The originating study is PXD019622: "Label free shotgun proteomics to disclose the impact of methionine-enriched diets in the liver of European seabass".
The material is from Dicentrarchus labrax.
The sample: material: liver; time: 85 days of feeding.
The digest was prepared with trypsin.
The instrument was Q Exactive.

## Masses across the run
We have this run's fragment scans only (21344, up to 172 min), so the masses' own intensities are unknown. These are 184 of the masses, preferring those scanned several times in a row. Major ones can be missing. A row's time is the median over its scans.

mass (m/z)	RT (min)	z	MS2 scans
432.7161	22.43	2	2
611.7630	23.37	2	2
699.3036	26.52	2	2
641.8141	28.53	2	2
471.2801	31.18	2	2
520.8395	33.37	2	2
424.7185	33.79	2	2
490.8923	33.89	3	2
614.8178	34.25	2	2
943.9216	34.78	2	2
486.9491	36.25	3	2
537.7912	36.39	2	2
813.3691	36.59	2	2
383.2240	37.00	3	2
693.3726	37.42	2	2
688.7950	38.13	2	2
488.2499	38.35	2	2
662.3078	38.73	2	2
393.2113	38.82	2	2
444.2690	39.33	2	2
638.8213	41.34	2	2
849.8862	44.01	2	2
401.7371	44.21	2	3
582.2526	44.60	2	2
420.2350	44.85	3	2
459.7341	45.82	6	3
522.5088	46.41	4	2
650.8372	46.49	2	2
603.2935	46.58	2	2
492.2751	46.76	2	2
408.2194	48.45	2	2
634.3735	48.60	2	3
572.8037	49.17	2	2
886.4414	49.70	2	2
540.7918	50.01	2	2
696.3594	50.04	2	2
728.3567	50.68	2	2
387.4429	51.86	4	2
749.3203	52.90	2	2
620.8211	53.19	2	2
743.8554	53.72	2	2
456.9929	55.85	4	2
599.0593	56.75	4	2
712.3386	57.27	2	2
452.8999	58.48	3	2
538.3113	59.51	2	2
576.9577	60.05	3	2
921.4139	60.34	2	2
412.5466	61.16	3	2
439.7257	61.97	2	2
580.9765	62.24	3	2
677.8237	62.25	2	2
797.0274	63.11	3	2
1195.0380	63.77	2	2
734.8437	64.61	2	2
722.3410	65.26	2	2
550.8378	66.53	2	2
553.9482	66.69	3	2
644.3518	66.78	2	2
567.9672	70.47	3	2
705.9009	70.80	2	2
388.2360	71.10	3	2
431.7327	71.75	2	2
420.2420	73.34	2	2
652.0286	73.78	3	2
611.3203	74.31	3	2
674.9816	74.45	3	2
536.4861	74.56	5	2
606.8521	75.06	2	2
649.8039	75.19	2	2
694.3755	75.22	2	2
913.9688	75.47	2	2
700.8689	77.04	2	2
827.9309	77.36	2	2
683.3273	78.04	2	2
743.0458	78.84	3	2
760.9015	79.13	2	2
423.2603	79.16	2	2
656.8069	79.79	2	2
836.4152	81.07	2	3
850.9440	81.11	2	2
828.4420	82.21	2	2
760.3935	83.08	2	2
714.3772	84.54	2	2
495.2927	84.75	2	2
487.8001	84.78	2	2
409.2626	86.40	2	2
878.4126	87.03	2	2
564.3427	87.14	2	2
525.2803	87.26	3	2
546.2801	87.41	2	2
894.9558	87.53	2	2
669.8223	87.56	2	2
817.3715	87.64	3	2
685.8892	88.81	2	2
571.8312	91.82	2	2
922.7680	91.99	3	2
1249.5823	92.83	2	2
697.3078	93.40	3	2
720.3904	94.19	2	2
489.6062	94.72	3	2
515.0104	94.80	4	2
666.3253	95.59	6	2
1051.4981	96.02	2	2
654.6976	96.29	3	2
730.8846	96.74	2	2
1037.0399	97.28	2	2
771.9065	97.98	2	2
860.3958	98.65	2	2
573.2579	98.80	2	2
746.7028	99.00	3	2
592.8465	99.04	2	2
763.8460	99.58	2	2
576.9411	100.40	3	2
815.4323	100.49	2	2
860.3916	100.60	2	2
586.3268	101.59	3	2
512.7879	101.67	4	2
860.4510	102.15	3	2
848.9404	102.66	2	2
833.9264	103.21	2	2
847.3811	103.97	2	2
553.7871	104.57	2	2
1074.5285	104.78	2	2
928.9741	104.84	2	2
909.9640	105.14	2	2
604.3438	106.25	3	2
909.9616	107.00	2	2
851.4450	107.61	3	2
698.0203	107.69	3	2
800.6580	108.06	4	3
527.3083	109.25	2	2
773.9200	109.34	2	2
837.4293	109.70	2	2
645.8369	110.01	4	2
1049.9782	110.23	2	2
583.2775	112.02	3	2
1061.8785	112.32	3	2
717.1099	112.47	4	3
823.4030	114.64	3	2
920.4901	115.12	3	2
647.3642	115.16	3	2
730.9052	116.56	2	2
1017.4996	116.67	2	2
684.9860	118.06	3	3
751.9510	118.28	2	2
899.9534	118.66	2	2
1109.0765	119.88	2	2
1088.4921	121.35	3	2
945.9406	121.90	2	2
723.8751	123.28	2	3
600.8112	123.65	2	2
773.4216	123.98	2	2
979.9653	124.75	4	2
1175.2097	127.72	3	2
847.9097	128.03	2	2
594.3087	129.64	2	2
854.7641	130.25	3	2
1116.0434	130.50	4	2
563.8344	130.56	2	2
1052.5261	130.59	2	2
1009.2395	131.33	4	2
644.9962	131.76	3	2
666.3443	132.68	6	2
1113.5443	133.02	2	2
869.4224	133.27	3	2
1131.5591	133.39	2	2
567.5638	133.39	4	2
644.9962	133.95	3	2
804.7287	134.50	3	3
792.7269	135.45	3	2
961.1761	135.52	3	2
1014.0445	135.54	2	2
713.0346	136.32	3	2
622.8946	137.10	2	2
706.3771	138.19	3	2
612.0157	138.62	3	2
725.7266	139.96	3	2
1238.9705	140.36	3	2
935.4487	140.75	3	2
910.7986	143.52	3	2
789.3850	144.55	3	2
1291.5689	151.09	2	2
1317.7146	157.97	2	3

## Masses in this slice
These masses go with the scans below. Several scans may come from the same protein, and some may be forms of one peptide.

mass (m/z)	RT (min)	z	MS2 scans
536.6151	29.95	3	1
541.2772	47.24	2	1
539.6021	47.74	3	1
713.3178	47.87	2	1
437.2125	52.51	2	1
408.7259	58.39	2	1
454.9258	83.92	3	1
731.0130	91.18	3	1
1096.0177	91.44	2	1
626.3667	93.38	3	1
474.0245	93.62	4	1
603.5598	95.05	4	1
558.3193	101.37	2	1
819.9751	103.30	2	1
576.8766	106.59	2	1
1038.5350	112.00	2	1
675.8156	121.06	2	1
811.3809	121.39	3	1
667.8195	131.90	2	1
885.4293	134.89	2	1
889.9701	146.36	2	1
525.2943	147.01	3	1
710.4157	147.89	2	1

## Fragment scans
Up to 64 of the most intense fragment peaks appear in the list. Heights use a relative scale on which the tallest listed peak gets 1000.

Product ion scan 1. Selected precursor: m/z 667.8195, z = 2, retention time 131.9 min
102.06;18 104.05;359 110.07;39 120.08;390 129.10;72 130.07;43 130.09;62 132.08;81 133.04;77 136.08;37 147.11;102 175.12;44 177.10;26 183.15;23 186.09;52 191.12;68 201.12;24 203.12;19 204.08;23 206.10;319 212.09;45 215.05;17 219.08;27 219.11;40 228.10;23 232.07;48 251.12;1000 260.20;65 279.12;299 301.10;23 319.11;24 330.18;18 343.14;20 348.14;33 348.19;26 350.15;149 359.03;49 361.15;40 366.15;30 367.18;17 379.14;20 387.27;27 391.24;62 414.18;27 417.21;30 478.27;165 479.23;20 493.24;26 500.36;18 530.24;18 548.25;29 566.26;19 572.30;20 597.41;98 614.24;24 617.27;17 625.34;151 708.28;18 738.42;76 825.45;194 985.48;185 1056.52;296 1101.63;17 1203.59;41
Proposed peptide: MFAC[+57.0215]SLFSMIK
Assignment confidence: very strong
Alternative assignments: none
Source protein: Annexin (anxa5b, A0A8C4I3G3)
Labelled peaks:
mz,ion
147.11,y1
260.20,y2
391.24,y3
478.27,y4
625.34,y5
738.42,y6
825.45,y7
985.48,y8
493.24,y8 2+
1056.52,y9
1203.59,y10
279.12,b2
350.15,b3
129.10,y1-H2O
130.09,y1-NH3
251.12,a2
191.12,int(FA-CO)
201.12,int(SL)
204.08,int(AC[+57.0215]-CO)
219.08,int(SM)
219.11,int(FA)
232.07,int(AC[+57.0215])
301.10,int(AC[+57.0215]S-H2O)
319.11,int(AC[+57.0215]S)
330.18,int(SLF-H2O)
343.14,int(C[+57.0215]SL-H2O)
348.14,int(FSM-H2O)
348.19,int(SLF)
361.15,int(C[+57.0215]SL)
366.15,int(FSM)
379.14,int(FAC[+57.0215])
479.23,int(LFSM)
104.05,immonium M
120.08,immonium F
133.04,immonium C(cam)

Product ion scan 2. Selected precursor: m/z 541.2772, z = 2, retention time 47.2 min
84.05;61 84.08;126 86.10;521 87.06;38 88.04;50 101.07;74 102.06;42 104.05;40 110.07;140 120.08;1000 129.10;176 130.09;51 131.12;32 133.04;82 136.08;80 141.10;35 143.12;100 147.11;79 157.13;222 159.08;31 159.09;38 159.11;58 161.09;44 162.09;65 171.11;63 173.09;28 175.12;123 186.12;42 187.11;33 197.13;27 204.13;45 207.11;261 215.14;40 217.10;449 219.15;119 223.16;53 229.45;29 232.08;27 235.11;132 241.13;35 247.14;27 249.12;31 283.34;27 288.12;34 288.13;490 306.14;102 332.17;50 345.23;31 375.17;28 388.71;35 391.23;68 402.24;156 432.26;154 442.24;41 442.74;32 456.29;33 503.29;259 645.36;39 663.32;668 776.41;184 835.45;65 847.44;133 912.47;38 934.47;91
Proposed peptide: FSAIC[+57.0215]ASAVR
Assignment confidence: very strong
Alternative assignments: none
Source protein: ATP synthase subunit epsilon, mitochondrial (A0A8C4H7R7)
Labelled peaks:
mz,ion
175.12,y1
345.23,y3
432.26,y4
503.29,y5
663.32,y6
332.17,y6 2+
776.41,y7
388.71,y7 2+
847.44,y8
934.47,y9
235.11,b2
306.14,b3
217.10,b2-H2O
288.13,b3-H2O
207.11,a2
143.12,int(AV-CO)
159.08,int(SA)
171.11,int(AV)
232.08,int(C[+57.0215]A)
86.10,immonium L/I
120.08,immonium F
133.04,immonium C(cam)

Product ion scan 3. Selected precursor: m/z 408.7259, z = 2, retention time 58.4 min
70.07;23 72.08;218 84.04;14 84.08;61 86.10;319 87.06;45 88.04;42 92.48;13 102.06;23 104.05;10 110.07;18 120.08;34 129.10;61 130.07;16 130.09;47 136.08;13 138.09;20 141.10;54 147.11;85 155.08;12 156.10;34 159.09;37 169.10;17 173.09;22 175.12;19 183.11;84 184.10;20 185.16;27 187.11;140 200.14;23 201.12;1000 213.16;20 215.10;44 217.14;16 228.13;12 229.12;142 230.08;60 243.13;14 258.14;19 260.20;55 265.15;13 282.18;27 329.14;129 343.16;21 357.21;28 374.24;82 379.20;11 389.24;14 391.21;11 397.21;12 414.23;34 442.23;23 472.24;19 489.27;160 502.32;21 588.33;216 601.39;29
Proposed peptide: DLVDNLK
Assignment confidence: very strong
Alternative assignments: none
Source protein: Annexin (anxa5b, A0A8C4I3G3)
Labelled peaks:
mz,ion
147.11,y1
260.20,y2
374.24,y3
489.27,y4
588.33,y5
229.12,b2
129.10,y1-H2O
130.09,y1-NH3
357.21,y3-NH3
472.24,y4-NH3
88.04,a1
201.12,a2
185.16,int(LV-CO)
187.11,int(VD-CO)
200.14,int(NL-CO)
213.16,int(LV)
215.10,int(VD)
228.13,int(NL)
230.08,int(DN)
329.14,int(VDN)
343.16,int(DNL)
442.23,int(LVDN)
72.08,immonium V
84.08,immonium K-NH3
86.10,immonium L/I
87.06,immonium N

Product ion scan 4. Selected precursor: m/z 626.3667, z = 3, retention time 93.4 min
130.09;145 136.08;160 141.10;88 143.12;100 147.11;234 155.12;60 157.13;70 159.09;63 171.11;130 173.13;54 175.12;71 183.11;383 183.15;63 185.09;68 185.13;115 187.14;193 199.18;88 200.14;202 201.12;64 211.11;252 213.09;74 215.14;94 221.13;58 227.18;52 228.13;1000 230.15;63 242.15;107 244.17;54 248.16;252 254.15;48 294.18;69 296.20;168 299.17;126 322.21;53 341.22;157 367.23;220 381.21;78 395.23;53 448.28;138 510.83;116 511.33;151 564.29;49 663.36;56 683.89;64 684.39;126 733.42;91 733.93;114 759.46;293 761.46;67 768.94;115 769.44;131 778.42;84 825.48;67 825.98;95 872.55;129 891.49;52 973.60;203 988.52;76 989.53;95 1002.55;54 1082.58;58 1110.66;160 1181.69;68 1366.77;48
Proposed peptide: LNLAVANAHTLPTISITK
Assignment confidence: very strong
Alternative assignments: none
Source protein: 3'-phosphoadenosine 5'-phosphosulfate synthase 2a (LOC127377632, A0A8C4HH16)
Labelled peaks:
mz,ion
147.11,y1
248.16,y2
448.28,y4
759.46,y7
872.55,y8
973.60,y9
1110.66,y10
1181.69,y11
1366.77,y13
683.89,y13 2+
733.42,y14 2+
768.94,y15 2+
825.48,y16 2+
228.13,b2
341.22,b3
511.33,b5
130.09,y1-NH3
230.15,y2-H2O
211.11,b2-NH3
395.23,b4-NH3
988.52,b10-NH3
200.14,a2
143.12,int(AV-CO)
157.13,int(LA-CO)
171.11,int(AV)
173.13,int(IS-CO)
183.11,int(IS-H2O)
185.13,int(LA)
187.14,int(TL-CO)
201.12,int(IS)
215.14,int(TL)
242.15,int(AVA)
299.17,int(NLA)
733.93,y14 2+ M+1
769.44,y15 2+ M+1
825.98,y16 2+ M+1

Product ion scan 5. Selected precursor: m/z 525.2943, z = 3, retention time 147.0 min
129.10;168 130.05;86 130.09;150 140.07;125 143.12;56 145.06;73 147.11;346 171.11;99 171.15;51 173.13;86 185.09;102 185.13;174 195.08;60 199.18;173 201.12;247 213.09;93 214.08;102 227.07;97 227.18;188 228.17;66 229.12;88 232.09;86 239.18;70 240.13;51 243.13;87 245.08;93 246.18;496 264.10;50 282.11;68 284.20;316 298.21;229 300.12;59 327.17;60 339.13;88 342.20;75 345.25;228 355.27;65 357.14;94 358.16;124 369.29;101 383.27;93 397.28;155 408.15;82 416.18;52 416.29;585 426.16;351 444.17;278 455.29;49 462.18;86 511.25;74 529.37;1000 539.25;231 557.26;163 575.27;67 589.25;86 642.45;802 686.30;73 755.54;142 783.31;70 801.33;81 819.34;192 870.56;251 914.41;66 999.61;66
Proposed peptide: ETSGSLEDLLLAVVK
Assignment confidence: very strong
Alternative assignments: none
Source protein: Annexin (anxa5b, A0A8C4I3G3)
Labelled peaks:
mz,ion
147.11,y1
246.18,y2
345.25,y3
173.13,y3 2+
416.29,y4
529.37,y5
642.45,y6
755.54,y7
870.56,y8
999.61,y9
462.18,b5
575.27,b6
819.34,b8
129.10,y1-H2O
130.09,y1-NH3
228.17,y2-H2O
213.09,b2-H2O
300.12,b3-H2O
357.14,b4-H2O
444.17,b5-H2O
557.26,b6-H2O
686.30,b7-H2O
801.33,b8-H2O
914.41,b9-H2O
143.12,int(AV-CO)
145.06,int(SG)
171.11,int(AV)
185.13,int(LA)
199.18,int(LL-CO)
201.12,int(SL)
214.08,int(SGS-H2O)
227.07,int(ED-H2O)
227.18,int(LL)
229.12,int(DL)
232.09,int(SGS)
243.13,int(LE)
245.08,int(ED)
284.20,int(LAV)
298.21,int(LLA)
342.20,int(DLL)
358.16,int(LED)
383.27,int(LAVV)
397.28,int(LLAV)
455.29,int(DLLL)

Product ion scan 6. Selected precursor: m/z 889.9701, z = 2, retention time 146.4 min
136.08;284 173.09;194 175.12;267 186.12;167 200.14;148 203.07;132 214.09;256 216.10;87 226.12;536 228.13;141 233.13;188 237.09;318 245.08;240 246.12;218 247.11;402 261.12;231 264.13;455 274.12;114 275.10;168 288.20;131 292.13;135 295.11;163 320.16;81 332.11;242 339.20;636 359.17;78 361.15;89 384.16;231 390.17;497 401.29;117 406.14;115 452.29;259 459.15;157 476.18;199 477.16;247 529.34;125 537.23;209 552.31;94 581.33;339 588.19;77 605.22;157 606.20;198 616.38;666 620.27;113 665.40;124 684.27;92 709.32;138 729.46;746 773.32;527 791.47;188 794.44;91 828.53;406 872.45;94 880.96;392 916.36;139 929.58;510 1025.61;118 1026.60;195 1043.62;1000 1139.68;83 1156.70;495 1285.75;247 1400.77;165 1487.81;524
Proposed peptide: QYSDELNTVISQLLR
Assignment confidence: very strong
Alternative assignments: none
Source protein: PX domain-containing protein (snx4, A0A8C4EZA6)
Labelled peaks:
mz,ion
175.12,y1
288.20,y2
401.29,y3
529.34,y4
616.38,y5
729.46,y6
828.53,y7
929.58,y8
1043.62,y9
1156.70,y10
1285.75,y11
1400.77,y12
1487.81,y13
292.13,b2
1025.61,y9-H2O
1026.60,y9-NH3
1139.68,y10-NH3
274.12,b2-H2O
275.10,b2-NH3
361.15,b3-H2O
476.18,b4-H2O
477.16,b4-NH3
605.22,b5-H2O
606.20,b5-NH3
264.13,a2
880.96,parent-H2O 2+
200.14,int(LN-CO)
203.07,int(SD)
216.10,int(NT)
228.13,int(LN)
245.08,int(DE)
332.11,int(SDE)
136.08,immonium Y

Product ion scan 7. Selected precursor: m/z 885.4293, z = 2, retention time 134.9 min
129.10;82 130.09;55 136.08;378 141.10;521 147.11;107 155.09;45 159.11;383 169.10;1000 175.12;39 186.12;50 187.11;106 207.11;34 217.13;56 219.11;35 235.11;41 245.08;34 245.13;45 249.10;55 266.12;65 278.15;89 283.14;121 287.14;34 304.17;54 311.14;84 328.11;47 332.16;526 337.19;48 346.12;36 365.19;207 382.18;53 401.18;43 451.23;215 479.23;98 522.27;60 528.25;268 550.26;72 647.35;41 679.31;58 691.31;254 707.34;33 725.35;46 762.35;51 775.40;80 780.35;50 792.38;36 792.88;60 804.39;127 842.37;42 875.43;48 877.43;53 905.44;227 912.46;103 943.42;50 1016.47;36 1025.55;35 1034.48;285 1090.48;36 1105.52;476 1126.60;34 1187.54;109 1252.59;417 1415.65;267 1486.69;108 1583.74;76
Proposed peptide: SVPAYFAETLYYAM[+15.9949]K
Assignment confidence: very strong
Alternative assignments: none
Source protein: Annexin (anxa5b, A0A8C4I3G3)
Labelled peaks:
mz,ion
147.11,y1
365.19,y3
528.25,y4
691.31,y5
804.39,y6
905.44,y7
1034.48,y8
1105.52,y9
1252.59,y10
1415.65,y11
1486.69,y12
1583.74,y13
792.38,y13 2+
187.11,b2
129.10,y1-H2O
130.09,y1-NH3
1016.47,y8-H2O
169.10,b2-H2O
337.19,b4-H2O
159.11,a2
207.11,int(AY-CO)
219.11,int(FA)
235.11,int(AY)
283.14,int(YF-CO)
311.14,int(YF)
332.16,int(PAY)
382.18,int(AYF)
479.23,int(PAYF)
550.26,int(PAYFA)
679.31,int(PAYFAE)
136.08,immonium Y
792.88,y13 2+ M+1
Likely co-fragmented peptide: HQTLEQALEDYAQTIHQLANSSR/3 at m/z 885.10, with y1 175.12, b2 266.12, y6 647.35, y7 775.40, y8 912.46, y9 1025.55, y10 1126.60

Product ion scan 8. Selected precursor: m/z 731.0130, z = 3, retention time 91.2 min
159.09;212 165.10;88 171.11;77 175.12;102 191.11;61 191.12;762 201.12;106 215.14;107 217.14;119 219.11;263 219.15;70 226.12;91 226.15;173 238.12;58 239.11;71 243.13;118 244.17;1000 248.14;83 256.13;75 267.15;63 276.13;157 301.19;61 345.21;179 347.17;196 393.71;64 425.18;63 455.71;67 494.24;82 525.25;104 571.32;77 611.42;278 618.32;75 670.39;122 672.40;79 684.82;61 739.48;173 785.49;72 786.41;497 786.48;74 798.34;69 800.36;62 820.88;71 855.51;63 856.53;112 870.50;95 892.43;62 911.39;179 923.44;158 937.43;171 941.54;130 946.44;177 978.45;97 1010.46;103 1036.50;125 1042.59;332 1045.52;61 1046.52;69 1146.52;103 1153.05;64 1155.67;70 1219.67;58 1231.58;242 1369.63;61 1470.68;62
Proposed peptide: AFQFVETHGEVC[+57.0215]PASWTPK
Assignment confidence: very strong
Alternative assignments: none
Source protein: Thioredoxin-dependent peroxide reductase, mitochondrial (A0A8C4GLM6)
Labelled peaks:
mz,ion
244.17,y2
345.21,y3
618.32,y5
786.41,y7
393.71,y7 2+
946.44,y8
1045.52,y9
1231.58,y11
684.82,y12 2+
219.11,b2
347.17,b3
494.24,b4
1146.52,b10
226.15,y2-H2O
978.45,y17-NH3 2+
191.12,a2
238.12,int(PAS-H2O)
239.11,int(TH)
248.14,int(FQ-CO)
256.13,int(PAS)
276.13,int(FQ)
425.18,int(ETHG)
159.09,immonium W
1046.52,y9 M+1

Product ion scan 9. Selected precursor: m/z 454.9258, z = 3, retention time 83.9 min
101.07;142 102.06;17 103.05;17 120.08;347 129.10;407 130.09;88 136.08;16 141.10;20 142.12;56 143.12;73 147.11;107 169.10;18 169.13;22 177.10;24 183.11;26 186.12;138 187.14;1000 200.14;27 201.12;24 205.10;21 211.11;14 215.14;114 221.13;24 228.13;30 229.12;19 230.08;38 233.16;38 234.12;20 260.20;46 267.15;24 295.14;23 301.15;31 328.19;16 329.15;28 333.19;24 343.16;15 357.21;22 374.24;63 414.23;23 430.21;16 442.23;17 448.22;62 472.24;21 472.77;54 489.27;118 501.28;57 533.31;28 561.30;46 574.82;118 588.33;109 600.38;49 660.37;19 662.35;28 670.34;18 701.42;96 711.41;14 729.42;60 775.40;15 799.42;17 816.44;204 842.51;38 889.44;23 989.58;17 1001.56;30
Against scan 3, the neutral mass is about 546.32 Da heavier. Shared peaks include that scan's y1, y2, y3, y4 and y5.
Proposed peptide: TLFGKDLVDNLK
Assignment confidence: very strong
Alternative assignments: none
Source protein: Annexin (anxa5b, A0A8C4I3G3)
Labelled peaks:
mz,ion
147.11,y1
260.20,y2
374.24,y3
489.27,y4
588.33,y5
701.42,y6
816.44,y7
472.77,y8 2+
1001.56,y9
501.28,y9 2+
574.82,y10 2+
215.14,b2
662.35,b6
129.10,y1-H2O
130.09,y1-NH3
357.21,y3-NH3
472.24,y4-NH3
799.42,y7-NH3
187.14,a2
177.10,int(FG-CO)
186.12,int(GK)
200.14,int(NL-CO)
201.12,int(DL-CO)
205.10,int(FG)
228.13,int(NL)
229.12,int(DL)
230.08,int(DN)
301.15,int(GKD)
328.19,int(DLV)
329.15,int(VDN)
333.19,int(FGK)
343.16,int(DNL)
414.23,int(GKDL)
442.23,int(LVDN)
448.22,int(FGKD)
120.08,immonium F

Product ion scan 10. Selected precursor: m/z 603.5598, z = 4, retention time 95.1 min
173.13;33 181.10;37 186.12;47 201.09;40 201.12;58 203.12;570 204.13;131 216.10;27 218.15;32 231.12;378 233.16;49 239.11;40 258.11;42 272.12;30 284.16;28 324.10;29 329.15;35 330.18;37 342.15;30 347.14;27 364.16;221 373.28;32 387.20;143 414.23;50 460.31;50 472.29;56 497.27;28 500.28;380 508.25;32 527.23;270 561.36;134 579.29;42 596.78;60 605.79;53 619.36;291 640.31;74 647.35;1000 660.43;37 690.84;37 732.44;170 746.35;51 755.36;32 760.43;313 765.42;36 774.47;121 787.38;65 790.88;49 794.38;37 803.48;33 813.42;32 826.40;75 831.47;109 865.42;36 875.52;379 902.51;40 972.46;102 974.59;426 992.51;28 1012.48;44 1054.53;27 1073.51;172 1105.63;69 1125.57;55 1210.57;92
Proposed peptide: RTELFIAAEGIHTGQFIYC[+57.0215]GK
Assignment confidence: very strong
Alternative assignments: none
Source protein: Large ribosomal subunit protein uL2 (rpl8, A0A8C4EQM8)
Labelled peaks:
mz,ion
204.13,y2
364.16,y3
527.23,y4
640.31,y5
787.38,y6
972.46,y8
1073.51,y9
1210.57,y10
605.79,y10 2+
690.84,y12 2+
755.36,y13 2+
790.88,y14 2+
826.40,y15 2+
387.20,b3
500.28,b4
647.35,b5
760.43,b6
831.47,b7
902.51,b8
186.12,y2-H2O
347.14,y3-NH3
596.78,y10-H2O 2+
746.35,y13-H2O 2+
472.29,a4
619.36,a5
732.44,a6
803.48,a7
201.09,int(AE)
239.11,int(HT)
258.11,int(AEG)
272.12,int(AAE)
324.10,int(YC[+57.0215])
329.15,int(AAEG)

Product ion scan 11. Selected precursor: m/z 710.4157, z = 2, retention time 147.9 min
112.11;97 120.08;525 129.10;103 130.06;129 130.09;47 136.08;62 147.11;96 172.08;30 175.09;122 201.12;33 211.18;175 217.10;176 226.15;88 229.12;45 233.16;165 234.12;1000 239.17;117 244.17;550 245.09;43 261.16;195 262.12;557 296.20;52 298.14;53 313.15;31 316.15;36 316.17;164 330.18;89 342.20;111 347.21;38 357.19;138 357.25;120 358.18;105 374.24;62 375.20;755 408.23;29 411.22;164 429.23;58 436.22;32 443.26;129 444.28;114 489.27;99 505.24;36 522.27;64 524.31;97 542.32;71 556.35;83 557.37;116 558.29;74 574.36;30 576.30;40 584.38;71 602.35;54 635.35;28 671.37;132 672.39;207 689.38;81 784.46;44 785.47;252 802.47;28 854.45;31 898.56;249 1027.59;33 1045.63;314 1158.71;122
Proposed peptide: NFLFLIDLSLPK
Assignment confidence: very strong
Alternative assignments: none
Source protein: Amine oxidase (aoc2, A0A8C4DNA7)
Labelled peaks:
mz,ion
147.11,y1
244.17,y2
357.25,y3
444.28,y4
557.37,y5
672.39,y6
785.47,y7
898.56,y8
1045.63,y9
1158.71,y10
262.12,b2
375.20,b3
522.27,b4
635.35,b5
129.10,y1-H2O
130.09,y1-NH3
226.15,y2-H2O
245.09,b2-NH3
357.19,b3-H2O
358.18,b3-NH3
505.24,b4-NH3
234.12,a2
347.21,a3
201.12,int(LS)
229.12,int(ID)
233.16,int(FL-CO)
261.16,int(FL)
298.14,int(DLS-H2O)
316.15,int(DLS)
342.20,int(LID)
374.24,int(LFL)
408.23,int(FLF)
429.23,int(IDLS)
489.27,int(FLID)
120.08,immonium F

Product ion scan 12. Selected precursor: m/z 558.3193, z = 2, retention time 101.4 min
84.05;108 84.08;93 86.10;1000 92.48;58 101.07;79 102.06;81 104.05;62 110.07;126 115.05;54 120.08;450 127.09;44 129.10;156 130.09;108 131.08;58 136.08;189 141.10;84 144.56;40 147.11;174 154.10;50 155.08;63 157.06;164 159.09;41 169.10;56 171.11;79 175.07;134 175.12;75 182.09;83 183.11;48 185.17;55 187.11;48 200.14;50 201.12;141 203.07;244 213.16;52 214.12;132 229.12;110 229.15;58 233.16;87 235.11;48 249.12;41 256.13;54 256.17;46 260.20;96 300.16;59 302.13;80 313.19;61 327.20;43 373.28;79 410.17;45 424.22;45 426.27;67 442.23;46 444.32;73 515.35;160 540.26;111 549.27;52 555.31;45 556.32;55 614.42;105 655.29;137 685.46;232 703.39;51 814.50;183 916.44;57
Proposed peptide: SDVEAVAALLK
Assignment confidence: very strong
Alternative assignments: none
Source protein: Essential for reactive oxygen species protein (LOC127373738, E6ZGI6)
Labelled peaks:
mz,ion
147.11,y1
260.20,y2
373.28,y3
444.32,y4
515.35,y5
614.42,y6
685.46,y7
814.50,y8
203.07,b2
302.13,b3
129.10,y1-H2O
130.09,y1-NH3
175.07,a2
256.17,int(AAL)
300.16,int(VEA)
313.19,int(AVAA)
84.05,immonium E-H2O
84.08,immonium K-NH3
86.10,immonium L/I
102.06,immonium E

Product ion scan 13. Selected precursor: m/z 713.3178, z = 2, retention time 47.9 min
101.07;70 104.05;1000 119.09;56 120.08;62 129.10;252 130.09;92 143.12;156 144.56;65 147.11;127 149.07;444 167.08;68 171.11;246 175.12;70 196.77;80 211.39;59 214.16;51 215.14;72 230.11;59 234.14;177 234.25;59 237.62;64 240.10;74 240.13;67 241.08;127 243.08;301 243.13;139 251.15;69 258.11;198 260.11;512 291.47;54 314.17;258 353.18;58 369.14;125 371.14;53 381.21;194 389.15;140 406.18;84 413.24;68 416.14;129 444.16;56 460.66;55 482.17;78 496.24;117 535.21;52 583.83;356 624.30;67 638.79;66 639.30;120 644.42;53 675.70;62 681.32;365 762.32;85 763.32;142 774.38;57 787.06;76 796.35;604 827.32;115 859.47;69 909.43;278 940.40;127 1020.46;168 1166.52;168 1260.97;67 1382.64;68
Proposed peptide: MQEQLN[+0.9840]GQDFSK
Assignment confidence: very strong
Alternative assignments: none
Source protein: EH domain-containing protein 1 (ehd1a, A0A8C4GNZ1)
Labelled peaks:
mz,ion
147.11,y1
234.14,y2
381.21,y3
496.24,y4
624.30,y5
681.32,y6
796.35,y7
909.43,y8
1166.52,y10
260.11,b2
389.15,b3
129.10,y1-H2O
130.09,y1-NH3
1020.46,y9-NH3
638.79,y11-H2O 2+
243.08,b2-NH3
371.14,b3-H2O
230.11,int(QE-CO)
240.10,int(QE-H2O)
258.11,int(QE)
416.14,int(N[+0.9840]GQD)
101.07,immonium Q
104.05,immonium M
120.08,immonium F

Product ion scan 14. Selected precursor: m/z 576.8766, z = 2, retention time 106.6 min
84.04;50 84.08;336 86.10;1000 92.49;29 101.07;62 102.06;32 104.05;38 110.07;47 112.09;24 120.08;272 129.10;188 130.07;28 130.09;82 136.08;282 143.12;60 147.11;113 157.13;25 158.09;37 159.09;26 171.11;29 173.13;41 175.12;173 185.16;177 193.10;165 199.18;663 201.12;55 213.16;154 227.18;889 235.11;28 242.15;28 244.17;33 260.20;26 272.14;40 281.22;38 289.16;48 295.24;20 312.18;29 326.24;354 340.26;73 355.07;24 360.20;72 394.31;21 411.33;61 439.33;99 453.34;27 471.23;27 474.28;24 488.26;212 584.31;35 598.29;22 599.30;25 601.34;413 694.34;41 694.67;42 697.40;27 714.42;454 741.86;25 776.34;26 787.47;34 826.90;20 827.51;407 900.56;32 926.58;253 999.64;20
Proposed peptide: LLVILLQANR
Assignment confidence: very strong
Alternative assignments: none
Source protein: Annexin (anxa5b, A0A8C4I3G3)
Labelled peaks:
mz,ion
175.12,y1
289.16,y2
360.20,y3
488.26,y4
601.34,y5
714.42,y6
827.51,y7
926.58,y8
227.18,b2
326.24,b3
439.33,b4
158.09,y1-NH3
272.14,y2-NH3
471.23,y4-NH3
584.31,y5-NH3
697.40,y6-NH3
199.18,a2
411.33,a4
185.16,int(LV-CO)
213.16,int(LV)
242.15,int(LQ)
340.26,int(ILL)
84.04,immonium Q-NH3
86.10,immonium L/I
101.07,immonium Q
112.09,immonium R-NH3

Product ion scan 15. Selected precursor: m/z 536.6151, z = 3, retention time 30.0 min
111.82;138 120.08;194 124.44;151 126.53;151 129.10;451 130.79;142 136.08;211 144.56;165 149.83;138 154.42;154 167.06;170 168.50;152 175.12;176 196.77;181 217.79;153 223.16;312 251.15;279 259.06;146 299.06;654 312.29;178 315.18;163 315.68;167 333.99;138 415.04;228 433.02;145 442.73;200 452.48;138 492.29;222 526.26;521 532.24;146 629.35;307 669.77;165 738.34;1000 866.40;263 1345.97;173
Proposed peptide: HIIQHLQPDTSYR
Assignment confidence: very strong
Alternative assignments: none
Source protein: Fibronectin type-III domain-containing protein 3A (A0A8C4INW9)
Labelled peaks:
mz,ion
175.12,y1
526.26,y4
738.34,y6
866.40,y7
251.15,b2
492.29,b4
629.35,b5
315.18,b5 2+
223.16,a2
136.08,immonium Y

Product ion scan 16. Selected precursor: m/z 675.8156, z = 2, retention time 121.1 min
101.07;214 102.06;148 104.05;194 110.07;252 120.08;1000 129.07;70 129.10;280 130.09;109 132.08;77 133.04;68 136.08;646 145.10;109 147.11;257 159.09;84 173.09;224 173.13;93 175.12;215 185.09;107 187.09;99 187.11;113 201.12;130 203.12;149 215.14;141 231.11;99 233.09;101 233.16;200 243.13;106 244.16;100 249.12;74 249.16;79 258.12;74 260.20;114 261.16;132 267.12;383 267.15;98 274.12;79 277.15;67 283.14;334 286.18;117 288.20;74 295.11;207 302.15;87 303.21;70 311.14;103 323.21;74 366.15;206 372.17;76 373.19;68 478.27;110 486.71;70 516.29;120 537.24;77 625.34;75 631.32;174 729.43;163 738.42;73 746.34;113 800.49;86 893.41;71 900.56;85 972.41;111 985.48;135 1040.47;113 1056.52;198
Relative to scan 1, this peptide measures about 15.99 Da heavier. Shared peaks include scan 1's y1, y2, y4, y5, y6, y8 and y9. Moved by the same mass: that scan's b2 to 295.11, b3 to 366.15.
Proposed peptide: M[+15.9949]FAC[+57.0215]SLFSMIK
Assignment confidence: very strong
Alternative assignments: none
Source protein: Annexin (anxa5b, A0A8C4I3G3)
Labelled peaks:
mz,ion
147.11,y1
260.20,y2
478.27,y4
625.34,y5
738.42,y6
985.48,y8
1056.52,y9
295.11,b2
366.15,b3
129.10,y1-H2O
130.09,y1-NH3
231.11,b2-CH4SO
302.15,b3-CH4SO
267.12,a2
104.05,immonium M
120.08,immonium F
133.04,immonium C(cam)

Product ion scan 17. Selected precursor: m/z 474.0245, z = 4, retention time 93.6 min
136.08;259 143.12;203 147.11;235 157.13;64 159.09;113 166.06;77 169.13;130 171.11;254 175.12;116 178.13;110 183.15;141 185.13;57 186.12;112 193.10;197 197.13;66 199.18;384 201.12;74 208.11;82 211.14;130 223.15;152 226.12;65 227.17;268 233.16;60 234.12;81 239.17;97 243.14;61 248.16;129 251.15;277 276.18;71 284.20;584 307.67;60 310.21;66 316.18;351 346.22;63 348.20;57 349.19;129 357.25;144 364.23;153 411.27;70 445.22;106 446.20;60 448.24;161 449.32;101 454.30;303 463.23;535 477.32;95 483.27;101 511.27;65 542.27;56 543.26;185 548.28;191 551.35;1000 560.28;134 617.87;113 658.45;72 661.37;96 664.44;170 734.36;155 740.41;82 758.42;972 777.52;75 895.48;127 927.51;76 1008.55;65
Proposed peptide: GYKNPVLLLHPLGGWTK
Assignment confidence: very strong
Alternative assignments: none
Source protein: 3'-phosphoadenosine 5'-phosphosulfate synthase 2a (LOC127377632, A0A8C4HH16)
Labelled peaks:
mz,ion
147.11,y1
248.16,y2
548.28,y5
661.37,y6
758.42,y7
895.48,y8
448.24,y8 2+
1008.55,y9
617.87,y11 2+
349.19,b3
463.23,b4
560.28,b5
740.41,y7-H2O
445.22,b4-H2O
446.20,b4-NH3
542.27,b5-H2O
543.26,b5-NH3
193.10,a2
310.21,int(PVL)
348.20,int(LHP)
364.23,int(LLH)
477.32,int(LLLH)
511.27,int(PLGGW)
136.08,immonium Y
159.09,immonium W

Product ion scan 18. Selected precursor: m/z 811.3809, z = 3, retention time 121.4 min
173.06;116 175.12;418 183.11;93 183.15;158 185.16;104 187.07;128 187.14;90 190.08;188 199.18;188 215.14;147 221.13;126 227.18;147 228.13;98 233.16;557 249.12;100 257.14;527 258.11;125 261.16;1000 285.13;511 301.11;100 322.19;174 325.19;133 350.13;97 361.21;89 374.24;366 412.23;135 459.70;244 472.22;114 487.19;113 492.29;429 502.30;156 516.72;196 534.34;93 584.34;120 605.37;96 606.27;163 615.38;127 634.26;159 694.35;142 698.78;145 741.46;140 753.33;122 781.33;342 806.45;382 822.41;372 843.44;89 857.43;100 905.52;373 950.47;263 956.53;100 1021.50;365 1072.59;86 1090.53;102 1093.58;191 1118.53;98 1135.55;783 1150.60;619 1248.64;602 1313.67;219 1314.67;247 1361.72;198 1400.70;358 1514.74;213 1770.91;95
Proposed peptide: HFSDFFHNSYGGMVNSALVFR
Assignment confidence: very strong
Alternative assignments: none
Source protein: Amine oxidase (aoc2, A0A8C4DNA7)
Labelled peaks:
mz,ion
175.12,y1
322.19,y2
534.34,y4
605.37,y5
806.45,y7
905.52,y8
1093.58,y10
1150.60,y11
1313.67,y12
1400.70,y13
1514.74,y14
285.13,b2
487.19,b4
634.26,b5
781.33,b6
459.70,b7 2+
516.72,b8 2+
698.78,b12 2+
257.14,a2
606.27,a5
753.33,a6
350.13,int(FSD)
1314.67,y12 M+1

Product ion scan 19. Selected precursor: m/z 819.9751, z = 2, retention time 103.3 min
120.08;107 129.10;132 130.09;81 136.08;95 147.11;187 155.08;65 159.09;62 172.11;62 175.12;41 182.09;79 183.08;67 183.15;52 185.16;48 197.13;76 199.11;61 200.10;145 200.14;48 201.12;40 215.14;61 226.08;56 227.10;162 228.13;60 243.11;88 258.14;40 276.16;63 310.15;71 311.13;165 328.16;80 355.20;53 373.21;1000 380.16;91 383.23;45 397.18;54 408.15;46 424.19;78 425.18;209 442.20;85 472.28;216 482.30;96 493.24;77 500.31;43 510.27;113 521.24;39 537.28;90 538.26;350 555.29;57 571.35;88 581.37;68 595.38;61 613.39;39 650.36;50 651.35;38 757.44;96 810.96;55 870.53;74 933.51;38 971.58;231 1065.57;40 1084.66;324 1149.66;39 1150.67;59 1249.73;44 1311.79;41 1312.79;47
Proposed peptide: QAQNIITLSVVVPEK
Assignment confidence: very strong
Alternative assignments: none
Source protein: Citramalyl-CoA lyase, mitochondrial (clybl, A0A8C4GLM9)
Labelled peaks:
mz,ion
147.11,y1
276.16,y2
373.21,y3
472.28,y4
571.35,y5
757.44,y7
870.53,y8
971.58,y9
1084.66,y10
1311.79,y12
200.10,b2
328.16,b3
442.20,b4
555.29,b5
129.10,y1-H2O
130.09,y1-NH3
258.14,y2-H2O
355.20,y3-H2O
182.09,b2-H2O
183.08,b2-NH3
310.15,b3-H2O
311.13,b3-NH3
424.19,b4-H2O
425.18,b4-NH3
537.28,b5-H2O
538.26,b5-NH3
650.36,b6-H2O
651.35,b6-NH3
1149.66,b11-H2O
172.11,a2
810.96,parent-H2O 2+
197.13,int(VP)
199.11,int(PE-CO)
200.14,int(NI-CO)
201.12,int(LS)
215.14,int(IT)
227.10,int(PE)
228.13,int(NI)
243.11,int(QN)
1312.79,y12 M+1

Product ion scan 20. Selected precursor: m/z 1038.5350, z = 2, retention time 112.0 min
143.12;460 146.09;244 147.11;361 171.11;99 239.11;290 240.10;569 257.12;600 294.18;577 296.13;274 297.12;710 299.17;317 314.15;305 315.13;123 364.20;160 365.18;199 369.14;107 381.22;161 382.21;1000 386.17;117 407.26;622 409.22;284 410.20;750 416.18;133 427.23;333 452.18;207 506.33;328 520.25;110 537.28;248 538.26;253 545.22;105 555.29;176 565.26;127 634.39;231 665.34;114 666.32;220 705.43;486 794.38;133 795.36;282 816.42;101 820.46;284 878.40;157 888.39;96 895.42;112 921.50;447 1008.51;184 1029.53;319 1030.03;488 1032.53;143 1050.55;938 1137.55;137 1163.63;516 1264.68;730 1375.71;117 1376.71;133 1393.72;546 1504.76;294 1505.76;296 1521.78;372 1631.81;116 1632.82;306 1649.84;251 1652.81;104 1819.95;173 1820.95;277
Proposed peptide: QQGIQQETIETDAQVLFK
Assignment confidence: very strong
Alternative assignments: none
Source protein: Annexin (anxa5b, A0A8C4I3G3)
Labelled peaks:
mz,ion
147.11,y1
294.18,y2
407.26,y3
506.33,y4
634.39,y5
705.43,y6
820.46,y7
921.50,y8
1050.55,y9
1163.63,y10
1264.68,y11
1393.72,y12
1521.78,y13
1649.84,y14
1819.95,y16
257.12,b2
314.15,b3
427.23,b4
555.29,b5
1032.53,y9-H2O
1375.71,y12-H2O
1504.76,y13-NH3
1632.82,y14-NH3
816.42,y14-H2O 2+
239.11,b2-H2O
240.10,b2-NH3
296.13,b3-H2O
297.12,b3-NH3
409.22,b4-H2O
410.20,b4-NH3
537.28,b5-H2O
538.26,b5-NH3
665.34,b6-H2O
666.32,b6-NH3
794.38,b7-H2O
795.36,b7-NH3
895.42,b8-H2O
1008.51,b9-H2O
1137.55,b10-H2O
1029.53,parent-H2O 2+
1030.03,parent-NH3 2+
143.12,int(GI-CO)
171.11,int(GI)
299.17,int(QGI)
315.13,int(DAQ)
386.17,int(QQE)
416.18,int(TDAQ)
1376.71,y12-H2O M+1
1505.76,y13-NH3 M+1
1820.95,y16 M+1

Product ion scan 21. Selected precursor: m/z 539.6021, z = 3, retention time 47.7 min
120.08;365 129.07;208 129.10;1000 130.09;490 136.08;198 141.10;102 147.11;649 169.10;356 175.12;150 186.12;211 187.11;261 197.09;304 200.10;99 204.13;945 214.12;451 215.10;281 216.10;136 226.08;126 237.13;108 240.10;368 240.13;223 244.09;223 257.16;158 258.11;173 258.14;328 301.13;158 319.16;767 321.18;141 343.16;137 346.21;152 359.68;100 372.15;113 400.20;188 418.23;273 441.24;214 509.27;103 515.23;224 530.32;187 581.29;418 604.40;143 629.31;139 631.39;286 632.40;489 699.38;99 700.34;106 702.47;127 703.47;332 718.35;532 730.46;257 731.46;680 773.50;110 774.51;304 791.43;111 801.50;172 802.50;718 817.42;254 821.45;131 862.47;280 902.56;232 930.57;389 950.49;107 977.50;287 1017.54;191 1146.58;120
Proposed peptide: none found

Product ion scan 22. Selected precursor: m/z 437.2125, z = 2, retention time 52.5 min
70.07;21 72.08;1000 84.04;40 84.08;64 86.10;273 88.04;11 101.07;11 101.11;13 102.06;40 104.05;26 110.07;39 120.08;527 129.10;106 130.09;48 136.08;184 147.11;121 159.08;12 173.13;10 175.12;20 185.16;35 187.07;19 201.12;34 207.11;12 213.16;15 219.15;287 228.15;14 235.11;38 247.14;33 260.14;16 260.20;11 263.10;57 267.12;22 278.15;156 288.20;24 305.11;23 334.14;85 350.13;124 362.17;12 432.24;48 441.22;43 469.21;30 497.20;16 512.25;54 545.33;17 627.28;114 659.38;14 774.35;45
Proposed peptide: VFDAYMK
Assignment confidence: very strong
Alternative assignments: none
Source protein: Annexin (anxa5b, A0A8C4I3G3)
Labelled peaks:
mz,ion
147.11,y1
278.15,y2
441.22,y3
512.25,y4
627.28,y5
774.35,y6
247.14,b2
362.17,b3
129.10,y1-H2O
130.09,y1-NH3
260.14,y2-H2O
219.15,a2
159.08,int(DA-CO)
187.07,int(DA)
207.11,int(AY-CO)
235.11,int(AY)
263.10,int(FD)
334.14,int(FDA)
350.13,int(DAY)
497.20,int(FDAY)
72.08,immonium V
84.08,immonium K-NH3
88.04,immonium D
101.11,immonium K
104.05,immonium M
120.08,immonium F
136.08,immonium Y

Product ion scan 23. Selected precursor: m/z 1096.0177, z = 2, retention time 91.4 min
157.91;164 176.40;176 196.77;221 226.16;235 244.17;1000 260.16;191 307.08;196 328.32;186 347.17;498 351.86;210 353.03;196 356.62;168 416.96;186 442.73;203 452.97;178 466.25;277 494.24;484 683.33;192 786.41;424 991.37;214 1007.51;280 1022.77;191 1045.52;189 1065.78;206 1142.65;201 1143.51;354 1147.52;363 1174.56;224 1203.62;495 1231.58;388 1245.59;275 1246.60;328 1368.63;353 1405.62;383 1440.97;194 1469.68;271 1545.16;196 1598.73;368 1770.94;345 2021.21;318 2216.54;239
Same neutral mass as scan 8, at another charge and at about the same time. The peaks in common include scan 8's b3, b4, y2, y7, y9 and y11.
Proposed peptide: AFQFVETHGEVC[+57.0215]PASWTPK
Assignment confidence: very strong
Alternative assignments: none
Source protein: Thioredoxin-dependent peroxide reductase, mitochondrial (A0A8C4GLM6)
Labelled peaks:
mz,ion
244.17,y2
786.41,y7
1045.52,y9
1174.56,y10
1231.58,y11
1368.63,y12
1469.68,y13
1598.73,y14
347.17,b3
494.24,b4
1245.59,b11
1405.62,b12
226.16,y2-H2O
466.25,a4
1246.60,b11 M+1

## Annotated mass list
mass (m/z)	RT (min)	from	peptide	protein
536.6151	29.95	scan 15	HIIQHLQPDTSYR	Fibronectin type-III domain-containing protein 3A (A0A8C4INW9)
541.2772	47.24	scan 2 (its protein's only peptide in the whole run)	FSAIC[+57.0215]ASAVR	ATP synthase subunit epsilon, mitochondrial (A0A8C4H7R7) (rests on one peptide)
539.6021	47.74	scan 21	no label	-
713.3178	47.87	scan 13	MQEQLN[+0.9840]GQDFSK	ehd1a
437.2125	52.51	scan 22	VFDAYMK	anxa5b
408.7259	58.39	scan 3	DLVDNLK	anxa5b
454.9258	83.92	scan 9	TLFGKDLVDNLK	anxa5b
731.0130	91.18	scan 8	AFQFVETHGEVC[+57.0215]PASWTPK	Thioredoxin-dependent peroxide reductase, mitochondrial (A0A8C4GLM6)
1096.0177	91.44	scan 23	AFQFVETHGEVC[+57.0215]PASWTPK	Thioredoxin-dependent peroxide reductase, mitochondrial (A0A8C4GLM6)
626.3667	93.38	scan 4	LNLAVANAHTLPTISITK	3'-phosphoadenosine 5'-phosphosulfate synthase 2a (A0A8C4HH16)
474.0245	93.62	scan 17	GYKNPVLLLHPLGGWTK	3'-phosphoadenosine 5'-phosphosulfate synthase 2a (A0A8C4HH16)
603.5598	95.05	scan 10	RTELFIAAEGIHTGQFIYC[+57.0215]GK	rpl8
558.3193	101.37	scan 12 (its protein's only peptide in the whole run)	SDVEAVAALLK	Essential for reactive oxygen species protein (E6ZGI6) (rests on one peptide)
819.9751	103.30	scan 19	QAQNIITLSVVVPEK	clybl
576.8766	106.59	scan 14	LLVILLQANR	anxa5b
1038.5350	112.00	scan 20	QQGIQQETIETDAQVLFK	anxa5b
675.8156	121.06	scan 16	M[+15.9949]FAC[+57.0215]SLFSMIK	anxa5b
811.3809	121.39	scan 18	HFSDFFHNSYGGMVNSALVFR	aoc2
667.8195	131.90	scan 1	MFAC[+57.0215]SLFSMIK	anxa5b
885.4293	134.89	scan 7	SVPAYFAETLYYAM[+15.9949]K	anxa5b
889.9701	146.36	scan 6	QYSDELNTVISQLLR	snx4
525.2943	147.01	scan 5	ETSGSLEDLLLAVVK	anxa5b
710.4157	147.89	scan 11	NFLFLIDLSLPK	aoc2

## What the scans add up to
- Scans 1, 3, 5, 7, 9, 14, 16, 20 and 22: 8 peptides of Annexin (anxa5b, A0A8C4I3G3). These scans cover residues 57-68, 150-177, 205-211, 224-238, 242-256 and 287-297 of its 317 residues.
- Scans 4 and 17: 2 peptides of 3'-phosphoadenosine 5'-phosphosulfate synthase 2a (LOC127377632, A0A8C4HH16). These scans cover residues 282-299 and 481-497 of its 663 residues.
- Scans 11 and 18: 2 peptides of Amine oxidase (aoc2, A0A8C4DNA7). These scans cover residues 87-98 and 430-450 of its 754 residues.